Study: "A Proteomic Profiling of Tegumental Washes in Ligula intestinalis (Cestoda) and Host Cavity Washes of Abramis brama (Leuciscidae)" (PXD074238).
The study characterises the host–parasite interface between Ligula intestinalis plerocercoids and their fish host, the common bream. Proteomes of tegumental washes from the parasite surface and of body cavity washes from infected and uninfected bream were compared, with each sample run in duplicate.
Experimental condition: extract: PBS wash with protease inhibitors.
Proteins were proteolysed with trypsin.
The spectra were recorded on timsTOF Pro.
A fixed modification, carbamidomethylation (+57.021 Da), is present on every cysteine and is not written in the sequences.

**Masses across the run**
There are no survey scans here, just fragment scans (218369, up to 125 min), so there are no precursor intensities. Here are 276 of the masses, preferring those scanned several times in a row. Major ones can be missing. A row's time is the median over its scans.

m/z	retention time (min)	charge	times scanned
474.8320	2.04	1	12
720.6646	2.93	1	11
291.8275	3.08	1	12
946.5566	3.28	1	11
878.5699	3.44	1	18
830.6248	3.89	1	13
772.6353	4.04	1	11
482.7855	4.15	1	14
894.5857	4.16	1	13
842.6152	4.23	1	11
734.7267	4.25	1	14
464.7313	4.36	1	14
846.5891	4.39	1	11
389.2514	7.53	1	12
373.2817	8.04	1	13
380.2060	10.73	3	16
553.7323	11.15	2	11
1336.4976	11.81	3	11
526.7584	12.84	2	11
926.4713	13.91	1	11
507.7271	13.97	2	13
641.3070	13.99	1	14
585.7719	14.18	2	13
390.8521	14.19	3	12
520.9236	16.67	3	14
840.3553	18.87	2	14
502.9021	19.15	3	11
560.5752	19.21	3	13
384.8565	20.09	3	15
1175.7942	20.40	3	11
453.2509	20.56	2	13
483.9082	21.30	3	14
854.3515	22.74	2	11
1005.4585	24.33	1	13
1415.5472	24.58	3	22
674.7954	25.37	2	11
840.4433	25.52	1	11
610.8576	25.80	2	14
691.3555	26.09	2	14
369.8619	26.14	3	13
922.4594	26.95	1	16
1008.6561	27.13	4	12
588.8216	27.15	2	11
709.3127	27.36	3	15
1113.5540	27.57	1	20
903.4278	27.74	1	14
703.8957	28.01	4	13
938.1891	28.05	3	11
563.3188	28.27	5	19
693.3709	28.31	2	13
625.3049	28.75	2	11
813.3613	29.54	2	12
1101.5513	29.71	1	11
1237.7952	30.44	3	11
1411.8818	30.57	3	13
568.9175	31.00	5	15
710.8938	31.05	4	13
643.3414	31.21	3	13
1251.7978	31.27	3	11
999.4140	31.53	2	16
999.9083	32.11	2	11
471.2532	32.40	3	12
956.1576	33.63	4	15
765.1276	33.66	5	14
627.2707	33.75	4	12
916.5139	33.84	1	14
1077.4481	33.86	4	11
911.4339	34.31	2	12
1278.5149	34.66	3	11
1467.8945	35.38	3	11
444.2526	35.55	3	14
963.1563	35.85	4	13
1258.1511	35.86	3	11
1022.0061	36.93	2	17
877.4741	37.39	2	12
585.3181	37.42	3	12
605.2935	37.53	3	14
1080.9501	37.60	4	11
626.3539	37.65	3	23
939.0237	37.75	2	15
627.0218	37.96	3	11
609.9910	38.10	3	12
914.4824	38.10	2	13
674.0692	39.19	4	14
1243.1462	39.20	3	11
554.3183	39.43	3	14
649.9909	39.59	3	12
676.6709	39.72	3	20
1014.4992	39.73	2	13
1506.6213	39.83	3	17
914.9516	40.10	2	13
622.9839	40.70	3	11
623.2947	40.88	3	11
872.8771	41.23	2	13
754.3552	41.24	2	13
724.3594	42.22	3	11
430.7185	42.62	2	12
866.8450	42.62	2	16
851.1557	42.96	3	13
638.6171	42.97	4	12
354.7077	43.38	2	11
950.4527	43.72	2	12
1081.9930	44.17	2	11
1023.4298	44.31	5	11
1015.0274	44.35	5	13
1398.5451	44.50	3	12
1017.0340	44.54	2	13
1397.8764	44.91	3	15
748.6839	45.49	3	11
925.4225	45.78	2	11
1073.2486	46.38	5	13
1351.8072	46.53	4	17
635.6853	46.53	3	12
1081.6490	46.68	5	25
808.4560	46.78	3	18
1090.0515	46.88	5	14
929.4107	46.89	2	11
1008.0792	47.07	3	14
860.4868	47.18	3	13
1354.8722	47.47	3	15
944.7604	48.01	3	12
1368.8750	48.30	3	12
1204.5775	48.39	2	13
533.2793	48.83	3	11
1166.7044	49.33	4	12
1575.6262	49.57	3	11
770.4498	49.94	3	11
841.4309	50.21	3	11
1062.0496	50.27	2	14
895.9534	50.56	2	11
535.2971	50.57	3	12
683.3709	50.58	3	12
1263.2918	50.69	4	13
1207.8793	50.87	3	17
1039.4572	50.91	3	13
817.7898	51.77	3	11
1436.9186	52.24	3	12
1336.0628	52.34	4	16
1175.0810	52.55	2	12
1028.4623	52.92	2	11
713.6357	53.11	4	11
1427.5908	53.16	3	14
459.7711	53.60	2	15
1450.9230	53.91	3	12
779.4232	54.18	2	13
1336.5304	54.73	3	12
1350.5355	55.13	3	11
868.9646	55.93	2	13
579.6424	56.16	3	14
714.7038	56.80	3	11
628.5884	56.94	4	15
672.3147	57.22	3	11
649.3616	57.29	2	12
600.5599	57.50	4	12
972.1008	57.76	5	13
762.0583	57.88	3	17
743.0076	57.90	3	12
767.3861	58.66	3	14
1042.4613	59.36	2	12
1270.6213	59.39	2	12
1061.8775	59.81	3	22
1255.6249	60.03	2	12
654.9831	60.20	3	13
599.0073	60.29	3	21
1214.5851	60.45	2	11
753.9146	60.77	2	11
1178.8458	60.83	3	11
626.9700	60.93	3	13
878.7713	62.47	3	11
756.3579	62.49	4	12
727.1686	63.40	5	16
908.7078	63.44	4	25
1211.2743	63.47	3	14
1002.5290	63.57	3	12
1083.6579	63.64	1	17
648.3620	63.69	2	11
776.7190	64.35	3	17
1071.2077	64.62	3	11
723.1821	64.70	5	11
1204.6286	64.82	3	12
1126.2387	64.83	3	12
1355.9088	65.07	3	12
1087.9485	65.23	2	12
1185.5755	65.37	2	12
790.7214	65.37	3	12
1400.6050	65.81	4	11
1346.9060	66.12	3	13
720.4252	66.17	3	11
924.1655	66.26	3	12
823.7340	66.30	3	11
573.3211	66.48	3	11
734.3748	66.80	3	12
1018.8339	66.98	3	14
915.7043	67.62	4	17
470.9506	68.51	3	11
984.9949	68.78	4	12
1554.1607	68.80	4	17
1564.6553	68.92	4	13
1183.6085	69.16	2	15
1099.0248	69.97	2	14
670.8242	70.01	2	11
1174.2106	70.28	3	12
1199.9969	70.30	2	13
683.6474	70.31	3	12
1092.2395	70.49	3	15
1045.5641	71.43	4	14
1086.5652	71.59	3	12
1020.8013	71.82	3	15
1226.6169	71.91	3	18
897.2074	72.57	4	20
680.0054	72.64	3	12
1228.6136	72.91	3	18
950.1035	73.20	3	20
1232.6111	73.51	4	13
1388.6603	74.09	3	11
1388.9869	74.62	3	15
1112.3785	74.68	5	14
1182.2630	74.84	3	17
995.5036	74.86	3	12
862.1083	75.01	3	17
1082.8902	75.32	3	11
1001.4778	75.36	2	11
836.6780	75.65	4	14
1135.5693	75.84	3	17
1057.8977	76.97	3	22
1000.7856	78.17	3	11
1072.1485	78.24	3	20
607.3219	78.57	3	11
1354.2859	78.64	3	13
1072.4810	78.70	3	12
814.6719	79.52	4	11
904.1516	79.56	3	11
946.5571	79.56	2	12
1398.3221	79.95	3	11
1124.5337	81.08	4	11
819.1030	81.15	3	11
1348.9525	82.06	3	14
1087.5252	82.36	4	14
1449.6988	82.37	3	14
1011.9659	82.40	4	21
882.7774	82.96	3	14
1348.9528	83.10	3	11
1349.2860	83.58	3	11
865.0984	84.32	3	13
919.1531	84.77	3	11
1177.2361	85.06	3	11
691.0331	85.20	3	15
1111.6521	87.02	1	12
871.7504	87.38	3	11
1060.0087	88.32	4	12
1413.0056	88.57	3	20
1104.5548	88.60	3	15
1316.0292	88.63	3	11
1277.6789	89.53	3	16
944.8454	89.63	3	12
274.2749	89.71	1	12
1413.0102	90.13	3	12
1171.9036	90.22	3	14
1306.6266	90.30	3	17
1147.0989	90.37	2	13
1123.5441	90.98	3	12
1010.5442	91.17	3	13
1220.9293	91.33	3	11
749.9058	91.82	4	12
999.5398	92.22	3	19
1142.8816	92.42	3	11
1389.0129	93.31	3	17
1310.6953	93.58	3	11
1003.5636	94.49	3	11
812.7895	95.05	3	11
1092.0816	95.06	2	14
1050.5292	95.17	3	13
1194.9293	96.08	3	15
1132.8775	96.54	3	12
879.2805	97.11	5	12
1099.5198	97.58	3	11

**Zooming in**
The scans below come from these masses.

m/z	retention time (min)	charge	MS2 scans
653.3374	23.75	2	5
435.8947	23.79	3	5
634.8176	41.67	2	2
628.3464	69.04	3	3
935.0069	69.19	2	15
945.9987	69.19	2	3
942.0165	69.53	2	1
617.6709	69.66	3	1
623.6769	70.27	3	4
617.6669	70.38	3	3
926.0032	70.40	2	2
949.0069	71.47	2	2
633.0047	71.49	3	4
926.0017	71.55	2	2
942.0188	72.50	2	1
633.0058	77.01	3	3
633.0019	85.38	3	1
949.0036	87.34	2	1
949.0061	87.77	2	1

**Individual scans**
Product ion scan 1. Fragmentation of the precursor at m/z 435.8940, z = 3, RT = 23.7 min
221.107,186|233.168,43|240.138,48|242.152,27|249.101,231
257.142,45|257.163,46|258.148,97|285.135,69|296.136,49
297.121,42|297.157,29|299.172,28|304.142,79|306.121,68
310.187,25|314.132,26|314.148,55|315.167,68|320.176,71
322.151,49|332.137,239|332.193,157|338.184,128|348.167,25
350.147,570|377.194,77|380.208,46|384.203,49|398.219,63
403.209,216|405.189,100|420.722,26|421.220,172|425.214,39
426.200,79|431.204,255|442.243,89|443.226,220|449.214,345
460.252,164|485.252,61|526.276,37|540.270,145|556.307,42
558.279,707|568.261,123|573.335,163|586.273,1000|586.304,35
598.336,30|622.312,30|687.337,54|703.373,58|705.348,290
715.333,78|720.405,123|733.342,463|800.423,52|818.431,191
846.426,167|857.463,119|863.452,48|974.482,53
Labelled peaks: no assignments
First choice: no confident match

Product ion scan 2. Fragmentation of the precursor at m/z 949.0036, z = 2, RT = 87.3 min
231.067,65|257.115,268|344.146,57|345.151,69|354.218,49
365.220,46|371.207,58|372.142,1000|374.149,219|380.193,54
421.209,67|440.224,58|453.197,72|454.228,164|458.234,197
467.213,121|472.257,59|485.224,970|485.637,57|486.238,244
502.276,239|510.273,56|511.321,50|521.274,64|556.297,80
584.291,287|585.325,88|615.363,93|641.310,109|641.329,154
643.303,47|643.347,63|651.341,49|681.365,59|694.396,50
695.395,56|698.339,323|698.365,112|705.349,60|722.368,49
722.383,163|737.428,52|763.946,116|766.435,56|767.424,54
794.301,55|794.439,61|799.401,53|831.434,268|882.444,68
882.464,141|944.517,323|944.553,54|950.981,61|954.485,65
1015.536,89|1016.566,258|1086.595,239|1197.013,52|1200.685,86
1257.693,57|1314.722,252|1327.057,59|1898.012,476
Labelled peaks:
365.220  y3
502.276  y4
615.363  y5
831.434  y7
944.517  y8
1086.595  y10
257.115  b2
372.142  b3
485.224  b4
584.291  b5
641.310  b6
698.339  b7
882.464  b9
467.213  b4-H2O
344.146  a3
556.297  a5
380.193  int ELH
First choice: [+27.9949]-IDDLVGGLAALSELHAFK - 90%

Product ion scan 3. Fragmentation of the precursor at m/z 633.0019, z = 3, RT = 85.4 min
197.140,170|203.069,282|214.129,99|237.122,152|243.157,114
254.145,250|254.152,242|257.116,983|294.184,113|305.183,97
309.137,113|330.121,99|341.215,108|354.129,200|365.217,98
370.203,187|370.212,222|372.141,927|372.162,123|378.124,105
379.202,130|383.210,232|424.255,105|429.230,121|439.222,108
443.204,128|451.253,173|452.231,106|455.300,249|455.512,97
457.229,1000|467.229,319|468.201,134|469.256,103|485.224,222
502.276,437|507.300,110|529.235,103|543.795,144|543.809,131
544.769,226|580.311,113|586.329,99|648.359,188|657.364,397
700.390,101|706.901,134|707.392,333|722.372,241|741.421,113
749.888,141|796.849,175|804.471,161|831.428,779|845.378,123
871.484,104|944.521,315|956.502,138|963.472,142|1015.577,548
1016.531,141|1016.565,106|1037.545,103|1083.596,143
Same neutral mass as scan 2, in a different charge state, but 2 min earlier. Shared peaks include scan 2's b2, b3, b4, y3, y4, y7 and y8.
Labelled peaks:
294.184  y2
365.217  y3
502.276  y4
831.428  y7
944.521  y8
1015.577  y9
543.795  y10 2+
657.364  y13 2+
706.901  y14 2+
257.116  b2
372.141  b3
485.224  b4
648.359  y13-H2O 2+
354.129  b3-H2O
457.229  a4
467.229  int SELH
469.256  int LHAF
First choice: [+27.9949]-IDDLVGGLAALSELHAFK - 85%

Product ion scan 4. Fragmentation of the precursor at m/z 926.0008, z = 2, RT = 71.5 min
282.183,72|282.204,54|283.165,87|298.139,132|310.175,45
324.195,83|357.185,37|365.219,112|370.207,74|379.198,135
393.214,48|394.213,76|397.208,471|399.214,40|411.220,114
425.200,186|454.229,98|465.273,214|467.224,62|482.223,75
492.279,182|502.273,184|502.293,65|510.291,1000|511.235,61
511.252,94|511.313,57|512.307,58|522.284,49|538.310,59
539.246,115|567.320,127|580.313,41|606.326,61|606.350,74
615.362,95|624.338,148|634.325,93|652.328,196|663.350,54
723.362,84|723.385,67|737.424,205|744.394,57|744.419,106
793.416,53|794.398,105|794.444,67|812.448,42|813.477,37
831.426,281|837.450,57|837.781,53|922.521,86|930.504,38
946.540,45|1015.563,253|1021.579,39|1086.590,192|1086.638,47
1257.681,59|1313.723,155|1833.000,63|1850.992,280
Labelled peaks:
365.219  y3
502.273  y4
615.362  y5
744.394  y6
831.426  y7
1015.563  y9
1086.590  y10
1313.723  y13
652.328  b7
812.448  y16-NH3 2+
634.325  b7-H2O
298.139  a3
624.338  a7
1850.992  p
425.200  int D[-18.0106]DLV
467.224  int SELH
First choice: ID[-18.0106]DLVGGLAALSELHAFK - 45%; else IDD[-18.0106]LVGGLAALSELHAFK - 45%
The fragments leave the site open.

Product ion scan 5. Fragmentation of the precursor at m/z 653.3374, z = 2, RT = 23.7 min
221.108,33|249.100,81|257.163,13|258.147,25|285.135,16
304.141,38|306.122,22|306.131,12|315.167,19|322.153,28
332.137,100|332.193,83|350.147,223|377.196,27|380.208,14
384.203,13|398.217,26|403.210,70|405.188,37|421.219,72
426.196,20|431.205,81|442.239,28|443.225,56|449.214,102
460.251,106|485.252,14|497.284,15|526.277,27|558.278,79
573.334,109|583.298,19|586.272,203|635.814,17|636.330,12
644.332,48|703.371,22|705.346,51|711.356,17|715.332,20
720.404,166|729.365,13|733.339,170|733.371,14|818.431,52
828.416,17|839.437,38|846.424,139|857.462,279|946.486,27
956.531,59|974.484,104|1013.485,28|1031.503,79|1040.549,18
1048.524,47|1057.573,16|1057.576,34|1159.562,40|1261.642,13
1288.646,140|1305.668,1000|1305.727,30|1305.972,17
Labelled peaks: no assignments
First choice: unknown

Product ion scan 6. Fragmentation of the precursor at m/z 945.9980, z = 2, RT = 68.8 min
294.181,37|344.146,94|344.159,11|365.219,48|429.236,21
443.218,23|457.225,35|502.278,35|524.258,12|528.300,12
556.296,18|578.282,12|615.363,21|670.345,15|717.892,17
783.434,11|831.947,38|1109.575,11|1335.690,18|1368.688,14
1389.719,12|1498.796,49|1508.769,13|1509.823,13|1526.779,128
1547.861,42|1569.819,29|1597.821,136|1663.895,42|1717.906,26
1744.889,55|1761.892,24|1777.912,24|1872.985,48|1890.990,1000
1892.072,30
Against scan 3, this peptide measures about 6.00 Da lighter. Shared peaks include that scan's y2, y3 and y4.
Labelled peaks:
294.181  y2
365.219  y3
502.278  y4
615.363  y5
1335.690  y13
717.892  y14 2+
1547.861  y15
831.947  y16 2+
1777.912  y17
344.146  b3
457.225  b4
556.296  b5
670.345  b7
783.434  b8
1389.719  b14
1526.779  b15
1597.821  b16
1744.889  b17
1508.769  b15-H2O
429.236  a4
528.300  a5
1498.796  a15
1569.819  a16
1890.990  p
First choice: IDDLVGGLAALSELHAFK, carrying a sodium ion in place of a proton (+21.982 Da) at an undetermined site - 90%

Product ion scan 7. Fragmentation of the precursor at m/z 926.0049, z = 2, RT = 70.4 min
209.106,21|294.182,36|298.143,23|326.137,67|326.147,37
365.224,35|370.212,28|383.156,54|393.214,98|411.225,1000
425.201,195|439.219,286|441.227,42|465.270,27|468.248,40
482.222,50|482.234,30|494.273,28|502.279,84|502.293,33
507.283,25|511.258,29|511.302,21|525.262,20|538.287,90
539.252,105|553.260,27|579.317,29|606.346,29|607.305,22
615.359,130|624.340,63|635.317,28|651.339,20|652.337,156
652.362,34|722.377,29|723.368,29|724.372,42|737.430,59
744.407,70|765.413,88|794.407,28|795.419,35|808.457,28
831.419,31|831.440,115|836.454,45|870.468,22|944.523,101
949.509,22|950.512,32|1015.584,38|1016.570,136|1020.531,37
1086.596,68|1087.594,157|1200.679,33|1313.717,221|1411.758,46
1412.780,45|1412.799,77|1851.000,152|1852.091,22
Labelled peaks:
294.182  y2
365.224  y3
502.279  y4
615.359  y5
744.407  y6
831.440  y7
944.523  y8
1086.596  y10
1313.717  y13
1412.799  y14
326.137  b3
439.219  b4
538.287  b5
652.337  b7
765.413  b8
836.454  b9
298.143  a3
411.225  a4
624.340  a7
808.457  a9
1851.000  p
425.201  int D[-18.0106]DLV
First choice: ID[-18.0106]DLVGGLAALSELHAFK - 45%; else IDD[-18.0106]LVGGLAALSELHAFK - 45%
The fragments leave the site open.

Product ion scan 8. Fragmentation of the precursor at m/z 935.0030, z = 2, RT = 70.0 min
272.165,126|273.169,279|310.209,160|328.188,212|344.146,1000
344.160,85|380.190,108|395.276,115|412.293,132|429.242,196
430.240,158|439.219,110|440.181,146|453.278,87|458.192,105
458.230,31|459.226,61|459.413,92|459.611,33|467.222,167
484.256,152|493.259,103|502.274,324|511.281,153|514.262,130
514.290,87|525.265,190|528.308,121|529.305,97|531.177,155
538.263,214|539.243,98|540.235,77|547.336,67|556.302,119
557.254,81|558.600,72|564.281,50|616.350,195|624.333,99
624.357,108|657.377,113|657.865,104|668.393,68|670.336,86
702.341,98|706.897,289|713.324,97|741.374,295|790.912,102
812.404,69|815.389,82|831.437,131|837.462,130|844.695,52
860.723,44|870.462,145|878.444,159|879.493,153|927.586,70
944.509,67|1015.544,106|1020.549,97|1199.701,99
Compared with scan 6, this peptide measures about 21.99 Da lighter. The peaks in common include that scan's b3, b5, b7 and y4. Shifted by that mass, divided by the ion's charge: scan 6's y14 2+ to 706.897.
Labelled peaks:
502.274  y4
831.437  y7
944.509  y8
1015.544  y9
1199.701  y11
657.377  y13 2+
706.897  y14 2+
344.146  b3
556.302  b5
670.336  b7
439.219  b4-H2O
328.188  int DLV
380.190  int ELH
467.222  int SELH
First choice: IDDLVGGLAALSELHAFK - 90%

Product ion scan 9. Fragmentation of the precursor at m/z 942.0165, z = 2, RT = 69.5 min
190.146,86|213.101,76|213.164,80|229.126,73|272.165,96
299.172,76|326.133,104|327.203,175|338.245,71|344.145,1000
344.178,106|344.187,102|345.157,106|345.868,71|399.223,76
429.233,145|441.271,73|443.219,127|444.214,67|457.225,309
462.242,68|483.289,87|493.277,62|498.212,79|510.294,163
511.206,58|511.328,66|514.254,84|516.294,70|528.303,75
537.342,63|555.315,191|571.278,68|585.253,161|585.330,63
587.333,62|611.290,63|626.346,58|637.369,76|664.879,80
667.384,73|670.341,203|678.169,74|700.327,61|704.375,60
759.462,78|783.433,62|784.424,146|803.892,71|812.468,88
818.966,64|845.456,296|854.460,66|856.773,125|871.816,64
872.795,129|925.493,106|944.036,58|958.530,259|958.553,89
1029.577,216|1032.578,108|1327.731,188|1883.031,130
Labelled peaks: no assignments
First choice: no reliable match

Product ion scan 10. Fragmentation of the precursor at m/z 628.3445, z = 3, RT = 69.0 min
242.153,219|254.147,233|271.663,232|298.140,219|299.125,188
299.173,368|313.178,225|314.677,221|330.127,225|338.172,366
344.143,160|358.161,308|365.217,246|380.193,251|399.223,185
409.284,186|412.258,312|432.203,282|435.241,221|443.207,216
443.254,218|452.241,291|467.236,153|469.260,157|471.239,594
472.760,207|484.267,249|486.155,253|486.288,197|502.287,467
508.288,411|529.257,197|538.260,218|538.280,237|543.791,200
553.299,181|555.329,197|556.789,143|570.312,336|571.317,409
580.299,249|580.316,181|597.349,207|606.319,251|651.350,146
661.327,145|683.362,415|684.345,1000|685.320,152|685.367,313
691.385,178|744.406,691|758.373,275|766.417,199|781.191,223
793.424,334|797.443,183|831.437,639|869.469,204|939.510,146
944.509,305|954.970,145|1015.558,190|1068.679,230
Labelled peaks: no assignments
First choice: no confident match

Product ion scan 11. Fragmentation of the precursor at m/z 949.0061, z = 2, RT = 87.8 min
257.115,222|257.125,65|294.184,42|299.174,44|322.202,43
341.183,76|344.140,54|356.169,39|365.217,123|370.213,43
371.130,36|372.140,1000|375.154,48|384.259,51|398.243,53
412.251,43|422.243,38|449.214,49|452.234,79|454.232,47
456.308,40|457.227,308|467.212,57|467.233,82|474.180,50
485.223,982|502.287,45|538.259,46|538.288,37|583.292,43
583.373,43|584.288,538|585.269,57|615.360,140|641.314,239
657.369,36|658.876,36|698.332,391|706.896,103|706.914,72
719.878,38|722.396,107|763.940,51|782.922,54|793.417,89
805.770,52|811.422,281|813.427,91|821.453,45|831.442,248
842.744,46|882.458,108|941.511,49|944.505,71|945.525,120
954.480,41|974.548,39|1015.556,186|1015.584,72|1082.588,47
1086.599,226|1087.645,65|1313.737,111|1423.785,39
Same precursor as scan 2 and at about the same time. Shared peaks include that scan's b7, b9, y3, y4, y5, y7, y8 and y10.
Labelled peaks:
294.184  y2
365.217  y3
502.287  y4
615.360  y5
831.442  y7
944.505  y8
1015.556  y9
1086.599  y10
1313.737  y13
657.369  y13 2+
706.896  y14 2+
257.115  b2
372.140  b3
485.223  b4
584.288  b5
641.314  b6
698.332  b7
811.422  b8
882.458  b9
813.427  y7-H2O
467.212  b4-H2O
793.417  b8-H2O
344.140  a3
457.227  a4
356.169  int HAF
First choice: [+27.9949]-IDDLVGGLAALSELHAFK - 90%

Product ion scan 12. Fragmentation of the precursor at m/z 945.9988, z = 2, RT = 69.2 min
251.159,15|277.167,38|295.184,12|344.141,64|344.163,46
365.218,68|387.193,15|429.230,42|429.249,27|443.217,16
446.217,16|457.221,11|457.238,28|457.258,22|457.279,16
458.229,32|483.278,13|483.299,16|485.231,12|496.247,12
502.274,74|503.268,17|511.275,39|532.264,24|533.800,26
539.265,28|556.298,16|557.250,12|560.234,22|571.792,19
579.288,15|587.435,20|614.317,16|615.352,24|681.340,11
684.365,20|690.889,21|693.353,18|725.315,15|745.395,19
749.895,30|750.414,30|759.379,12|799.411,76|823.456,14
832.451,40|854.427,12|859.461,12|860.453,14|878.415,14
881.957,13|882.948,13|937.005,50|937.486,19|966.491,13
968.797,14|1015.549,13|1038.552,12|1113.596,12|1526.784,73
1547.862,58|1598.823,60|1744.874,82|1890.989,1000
The same precursor as scan 6 and at about the same time. The peaks in common include that scan's b4, b5, b15, b17, y3, y4, y5 and y15.
Labelled peaks:
365.218  y3
502.274  y4
615.352  y5
966.491  y8
1547.862  y15
344.141  b3
457.221  b4
556.298  b5
1526.784  b15
799.411  b16 2+
1744.874  b17
429.230  a4
937.005  p-H2O 2+
937.486  p-NH3 2+
1890.989  p
First choice: IDDLVGGLAALSELHAFK, carrying a sodium ion in place of a proton (+21.982 Da) at an undetermined site - 90%

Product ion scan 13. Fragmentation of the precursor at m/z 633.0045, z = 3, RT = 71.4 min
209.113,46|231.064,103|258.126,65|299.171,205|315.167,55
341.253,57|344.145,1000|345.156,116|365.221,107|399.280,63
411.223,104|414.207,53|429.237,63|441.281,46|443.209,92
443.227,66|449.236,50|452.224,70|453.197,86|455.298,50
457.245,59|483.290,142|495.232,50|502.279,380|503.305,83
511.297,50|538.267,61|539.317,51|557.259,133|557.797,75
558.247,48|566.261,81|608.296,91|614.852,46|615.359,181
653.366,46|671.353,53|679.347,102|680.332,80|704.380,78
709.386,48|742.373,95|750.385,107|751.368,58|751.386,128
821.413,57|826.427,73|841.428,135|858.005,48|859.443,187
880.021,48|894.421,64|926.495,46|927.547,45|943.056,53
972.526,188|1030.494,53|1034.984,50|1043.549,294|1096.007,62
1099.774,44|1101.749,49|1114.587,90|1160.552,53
The same neutral mass as scan 2, in a different charge state, but 16 min earlier. A modification may sit on another residue here, which would move the fragments between the two sites. The peaks in common include scan 2's y3, y4 and y5.
Labelled peaks:
365.221  y3
502.279  y4
615.359  y5
859.443  y7
972.526  y8
1043.549  y9
1114.587  y10
557.797  y10 2+
671.353  y13 2+
344.145  b3
841.428  y7-H2O
826.427  y16-NH3 2+
299.171  int GGLA
First choice: IDDLVGGLAALS[+27.9949]ELHAFK - 85%

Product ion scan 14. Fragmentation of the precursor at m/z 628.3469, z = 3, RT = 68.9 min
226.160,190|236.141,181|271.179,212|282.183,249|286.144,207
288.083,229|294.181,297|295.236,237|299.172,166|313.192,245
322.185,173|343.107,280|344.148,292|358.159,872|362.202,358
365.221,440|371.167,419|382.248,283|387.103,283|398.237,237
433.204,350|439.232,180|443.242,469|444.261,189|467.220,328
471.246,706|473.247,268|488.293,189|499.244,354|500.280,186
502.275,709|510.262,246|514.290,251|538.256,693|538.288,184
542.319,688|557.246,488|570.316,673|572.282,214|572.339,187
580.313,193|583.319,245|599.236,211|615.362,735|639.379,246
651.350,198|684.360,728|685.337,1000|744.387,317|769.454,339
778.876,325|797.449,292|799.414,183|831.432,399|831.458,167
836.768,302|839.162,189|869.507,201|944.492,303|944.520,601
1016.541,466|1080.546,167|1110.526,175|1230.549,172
Labelled peaks: no assignments
First choice: no confident match

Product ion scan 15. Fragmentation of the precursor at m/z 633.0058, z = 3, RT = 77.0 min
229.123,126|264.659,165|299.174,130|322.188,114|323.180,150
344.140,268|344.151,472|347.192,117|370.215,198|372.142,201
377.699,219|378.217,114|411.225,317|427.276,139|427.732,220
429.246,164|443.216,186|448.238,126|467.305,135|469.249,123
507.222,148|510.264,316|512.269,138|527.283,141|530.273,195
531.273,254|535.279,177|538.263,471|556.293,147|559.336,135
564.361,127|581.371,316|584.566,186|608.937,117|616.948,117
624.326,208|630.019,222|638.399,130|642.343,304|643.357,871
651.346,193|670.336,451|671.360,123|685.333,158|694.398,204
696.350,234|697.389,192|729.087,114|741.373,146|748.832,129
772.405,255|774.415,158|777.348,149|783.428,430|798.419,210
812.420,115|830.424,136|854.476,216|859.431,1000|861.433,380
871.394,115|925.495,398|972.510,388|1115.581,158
Labelled peaks: no assignments
First choice: unassigned

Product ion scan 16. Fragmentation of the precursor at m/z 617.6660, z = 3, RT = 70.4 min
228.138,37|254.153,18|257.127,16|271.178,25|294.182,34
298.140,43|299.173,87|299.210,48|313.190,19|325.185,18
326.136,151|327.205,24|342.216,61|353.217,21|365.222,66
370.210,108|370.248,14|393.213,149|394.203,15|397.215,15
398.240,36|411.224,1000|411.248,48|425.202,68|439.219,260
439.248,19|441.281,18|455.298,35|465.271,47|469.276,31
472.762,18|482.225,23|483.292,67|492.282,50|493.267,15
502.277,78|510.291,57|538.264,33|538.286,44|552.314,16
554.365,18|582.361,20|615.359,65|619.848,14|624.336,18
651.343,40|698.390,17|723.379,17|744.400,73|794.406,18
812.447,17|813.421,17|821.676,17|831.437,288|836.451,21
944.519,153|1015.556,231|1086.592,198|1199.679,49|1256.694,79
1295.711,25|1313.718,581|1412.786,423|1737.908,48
Labelled peaks:
294.182  y2
365.222  y3
502.277  y4
615.359  y5
744.400  y6
831.437  y7
944.519  y8
472.762  y8 2+
1015.556  y9
1086.592  y10
1199.679  y11
1256.694  y12
1313.718  y13
1412.786  y14
1737.908  y17
326.136  b3
439.219  b4
538.286  b5
836.451  b9
813.421  y7-H2O
619.848  y12-H2O 2+
1295.711  y13-H2O
698.390  y14-NH3 2+
812.447  y16-NH3 2+
298.140  a3
411.224  a4
510.291  a5
299.173  int GGLA
327.205  int LVGG
425.202  int D[-18.0106]DLV
First choice: ID[-18.0106]DLVGGLAALSELHAFK - 45%; else IDD[-18.0106]LVGGLAALSELHAFK - 45%
The fragments leave the site open.

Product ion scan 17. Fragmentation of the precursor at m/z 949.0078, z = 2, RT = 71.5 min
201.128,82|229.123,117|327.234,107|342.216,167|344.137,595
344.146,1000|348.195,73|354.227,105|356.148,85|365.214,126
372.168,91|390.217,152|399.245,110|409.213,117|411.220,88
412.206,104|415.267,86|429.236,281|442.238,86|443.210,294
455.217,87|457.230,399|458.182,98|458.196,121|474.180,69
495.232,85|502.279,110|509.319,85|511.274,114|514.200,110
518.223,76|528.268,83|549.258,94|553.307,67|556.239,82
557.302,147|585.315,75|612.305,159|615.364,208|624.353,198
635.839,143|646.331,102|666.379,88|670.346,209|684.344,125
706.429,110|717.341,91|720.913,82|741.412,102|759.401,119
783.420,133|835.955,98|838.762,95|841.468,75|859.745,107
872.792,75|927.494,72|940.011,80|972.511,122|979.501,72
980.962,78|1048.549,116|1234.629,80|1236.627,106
Labelled peaks:
365.214  y3
502.279  y4
615.364  y5
972.511  y8
344.146  b3
457.230  b4
670.346  b7
783.420  b8
348.195  y3-NH3
429.236  a4
940.011  p-H2O 2+
First choice: IDDLVGGLAALS[+27.9949]ELHAFK - 40%

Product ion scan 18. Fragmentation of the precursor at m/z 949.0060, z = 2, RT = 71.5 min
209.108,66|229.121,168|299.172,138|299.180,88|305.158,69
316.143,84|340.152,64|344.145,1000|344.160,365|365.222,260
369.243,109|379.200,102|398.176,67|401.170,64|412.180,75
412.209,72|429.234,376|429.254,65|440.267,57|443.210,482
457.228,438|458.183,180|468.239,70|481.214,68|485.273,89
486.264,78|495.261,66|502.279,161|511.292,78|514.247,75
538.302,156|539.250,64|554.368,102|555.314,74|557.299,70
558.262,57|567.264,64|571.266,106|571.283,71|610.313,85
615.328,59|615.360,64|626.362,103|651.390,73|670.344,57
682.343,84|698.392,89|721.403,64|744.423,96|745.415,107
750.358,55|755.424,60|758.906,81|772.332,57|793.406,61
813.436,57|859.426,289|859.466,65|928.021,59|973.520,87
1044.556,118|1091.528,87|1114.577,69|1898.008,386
The same precursor as scan 11, but 16 min earlier. A modification may sit on another residue here, which would move the fragments between the two sites. The peaks in common include that scan's y3, y4 and y5.
Labelled peaks:
365.222  y3
502.279  y4
615.360  y5
859.426  y7
1114.577  y10
229.121  b2
344.145  b3
457.228  b4
670.344  b7
793.406  b16-H2O 2+
429.234  a4
299.172  int GGLA
First choice: IDDLVGGLAALS[+27.9949]ELHAFK - 85%

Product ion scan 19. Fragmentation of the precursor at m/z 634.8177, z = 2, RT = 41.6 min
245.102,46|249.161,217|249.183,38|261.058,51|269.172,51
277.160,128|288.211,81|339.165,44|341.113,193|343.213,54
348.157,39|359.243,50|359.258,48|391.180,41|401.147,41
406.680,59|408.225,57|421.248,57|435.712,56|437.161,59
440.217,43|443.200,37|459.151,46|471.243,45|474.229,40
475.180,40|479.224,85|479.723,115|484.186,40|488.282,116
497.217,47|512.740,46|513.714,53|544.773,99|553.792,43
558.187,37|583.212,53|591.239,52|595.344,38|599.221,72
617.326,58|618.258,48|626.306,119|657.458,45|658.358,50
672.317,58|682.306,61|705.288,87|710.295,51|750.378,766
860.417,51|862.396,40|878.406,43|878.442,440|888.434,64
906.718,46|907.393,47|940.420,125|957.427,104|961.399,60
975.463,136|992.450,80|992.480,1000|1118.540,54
Labelled peaks:
359.243  y3
488.282  y4
750.378  y6
878.442  y7
992.480  y8
860.417  y7-H2O
975.463  y8-NH3
544.773  y9-NH3 2+
249.161  a2
626.306  p-NH3 2+
348.157  int FEA
First choice: YLNQDFEALR - 85%

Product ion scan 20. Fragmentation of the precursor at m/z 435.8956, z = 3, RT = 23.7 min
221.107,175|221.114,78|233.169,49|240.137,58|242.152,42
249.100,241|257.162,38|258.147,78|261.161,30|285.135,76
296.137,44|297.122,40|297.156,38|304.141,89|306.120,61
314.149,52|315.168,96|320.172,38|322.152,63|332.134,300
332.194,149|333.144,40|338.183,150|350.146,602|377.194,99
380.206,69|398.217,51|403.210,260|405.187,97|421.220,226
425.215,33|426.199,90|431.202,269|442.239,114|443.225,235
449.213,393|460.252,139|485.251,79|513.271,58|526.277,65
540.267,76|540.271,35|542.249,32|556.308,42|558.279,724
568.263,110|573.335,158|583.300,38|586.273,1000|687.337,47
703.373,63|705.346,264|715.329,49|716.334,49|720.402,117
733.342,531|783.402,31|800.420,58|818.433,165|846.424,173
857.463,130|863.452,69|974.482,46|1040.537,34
Labelled peaks: no assignments
First choice: no confident match

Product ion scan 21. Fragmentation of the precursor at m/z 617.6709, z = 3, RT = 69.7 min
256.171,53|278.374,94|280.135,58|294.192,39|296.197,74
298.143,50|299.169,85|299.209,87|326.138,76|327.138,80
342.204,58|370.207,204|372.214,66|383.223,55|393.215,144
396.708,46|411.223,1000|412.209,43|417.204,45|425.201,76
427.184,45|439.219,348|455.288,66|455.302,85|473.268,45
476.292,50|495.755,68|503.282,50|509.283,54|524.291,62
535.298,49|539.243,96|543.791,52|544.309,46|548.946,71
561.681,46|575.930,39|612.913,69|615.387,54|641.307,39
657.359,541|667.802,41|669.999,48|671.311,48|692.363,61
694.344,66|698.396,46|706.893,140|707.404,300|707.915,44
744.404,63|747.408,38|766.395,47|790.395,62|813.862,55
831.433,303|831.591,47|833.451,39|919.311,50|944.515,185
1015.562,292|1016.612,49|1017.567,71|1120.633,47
Labelled peaks:
744.404  y6
831.433  y7
944.515  y8
1015.562  y9
543.791  y10 2+
657.359  y13 2+
706.893  y14 2+
326.138  b3
439.219  b4
535.298  y10-NH3 2+
698.396  y14-NH3 2+
747.408  b8-H2O
298.143  a3
411.223  a4
299.169  int GGLA
425.201  int D[-18.0106]DLV
First choice: ID[-18.0106]DLVGGLAALSELHAFK - 20%; else IDD[-18.0106]LVGGLAALSELHAFK - 20%
The fragments leave the site open.

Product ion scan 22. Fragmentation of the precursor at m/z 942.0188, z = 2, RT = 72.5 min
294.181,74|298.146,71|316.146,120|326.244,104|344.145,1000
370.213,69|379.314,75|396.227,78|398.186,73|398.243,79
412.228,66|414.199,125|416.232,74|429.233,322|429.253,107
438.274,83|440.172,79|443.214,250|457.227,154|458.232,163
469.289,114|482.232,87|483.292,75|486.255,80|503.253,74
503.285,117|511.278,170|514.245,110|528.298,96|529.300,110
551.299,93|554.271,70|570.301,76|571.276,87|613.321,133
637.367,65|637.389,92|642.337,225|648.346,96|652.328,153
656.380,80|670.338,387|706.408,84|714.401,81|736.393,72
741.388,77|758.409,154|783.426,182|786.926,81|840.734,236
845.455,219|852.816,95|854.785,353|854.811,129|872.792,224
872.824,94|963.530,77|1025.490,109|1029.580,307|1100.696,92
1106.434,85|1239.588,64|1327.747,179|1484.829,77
Relative to scan 8, the neutral mass is about 14.03 Da heavier. Recurring here: scan 8's b3 and b7. Moved by the same mass: scan 8's y7 to 845.455, y9 to 1029.580.
Labelled peaks:
294.181  y2
758.409  y6
845.455  y7
1029.580  y9
1327.747  y13
344.145  b3
457.227  b4
613.321  b6
670.338  b7
783.426  b8
741.388  y6-NH3
652.328  b7-H2O
316.146  a3
429.233  a4
443.214  int DDLV
First choice: IDDLVGGLAALSE[+14.0157]LHAFK - 85%

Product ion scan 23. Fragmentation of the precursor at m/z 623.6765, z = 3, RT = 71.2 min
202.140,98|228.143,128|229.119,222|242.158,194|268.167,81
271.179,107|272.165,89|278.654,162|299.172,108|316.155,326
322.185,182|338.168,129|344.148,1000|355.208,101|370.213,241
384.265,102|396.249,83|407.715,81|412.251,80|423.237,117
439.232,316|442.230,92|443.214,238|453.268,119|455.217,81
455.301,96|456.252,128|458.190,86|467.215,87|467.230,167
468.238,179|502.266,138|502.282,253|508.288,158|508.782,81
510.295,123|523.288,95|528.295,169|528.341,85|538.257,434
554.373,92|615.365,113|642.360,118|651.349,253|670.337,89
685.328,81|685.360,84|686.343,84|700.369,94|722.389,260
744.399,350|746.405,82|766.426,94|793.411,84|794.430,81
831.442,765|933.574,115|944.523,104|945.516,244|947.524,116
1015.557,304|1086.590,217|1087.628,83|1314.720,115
Same neutral mass as scan 8, at another charge. Recurring here: that scan's b3, b7, y4, y7, y8 and y9.
Labelled peaks:
502.282  y4
615.365  y5
744.399  y6
831.442  y7
944.523  y8
1015.557  y9
508.288  y9 2+
1086.590  y10
229.119  b2
344.148  b3
670.337  b7
407.715  y7-NH3 2+
316.155  a3
299.172  int GGLA
443.214  int DDLV
467.230  int SELH
First choice: IDDLVGGLAALSELHAFK - 99%

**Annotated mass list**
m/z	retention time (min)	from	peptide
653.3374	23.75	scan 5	unknown
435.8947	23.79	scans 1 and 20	unknown
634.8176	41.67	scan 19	YLNQDFEALR
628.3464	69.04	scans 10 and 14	unknown
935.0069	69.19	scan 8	IDDLVGGLAALSELHAFK
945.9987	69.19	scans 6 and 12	IDDLVGGLAALSELHAFK with a sodium ion in place of a proton (+21.982 Da); the site is not settled
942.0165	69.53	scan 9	unknown
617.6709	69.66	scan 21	ID[-18.0106]DLVGGLAALSELHAFK (only a guess)
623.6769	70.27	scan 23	IDDLVGGLAALSELHAFK
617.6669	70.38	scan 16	ID[-18.0106]DLVGGLAALSELHAFK (site uncertain)
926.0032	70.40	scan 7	ID[-18.0106]DLVGGLAALSELHAFK (site uncertain)
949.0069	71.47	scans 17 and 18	IDDLVGGLAALS[+27.9949]ELHAFK
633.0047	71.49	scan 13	IDDLVGGLAALS[+27.9949]ELHAFK
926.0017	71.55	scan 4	ID[-18.0106]DLVGGLAALSELHAFK (site uncertain)
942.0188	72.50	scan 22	IDDLVGGLAALSE[+14.0157]LHAFK
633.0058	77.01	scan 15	unknown
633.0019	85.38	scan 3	[+27.9949]-IDDLVGGLAALSELHAFK
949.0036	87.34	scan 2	[+27.9949]-IDDLVGGLAALSELHAFK
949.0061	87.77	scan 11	[+27.9949]-IDDLVGGLAALSELHAFK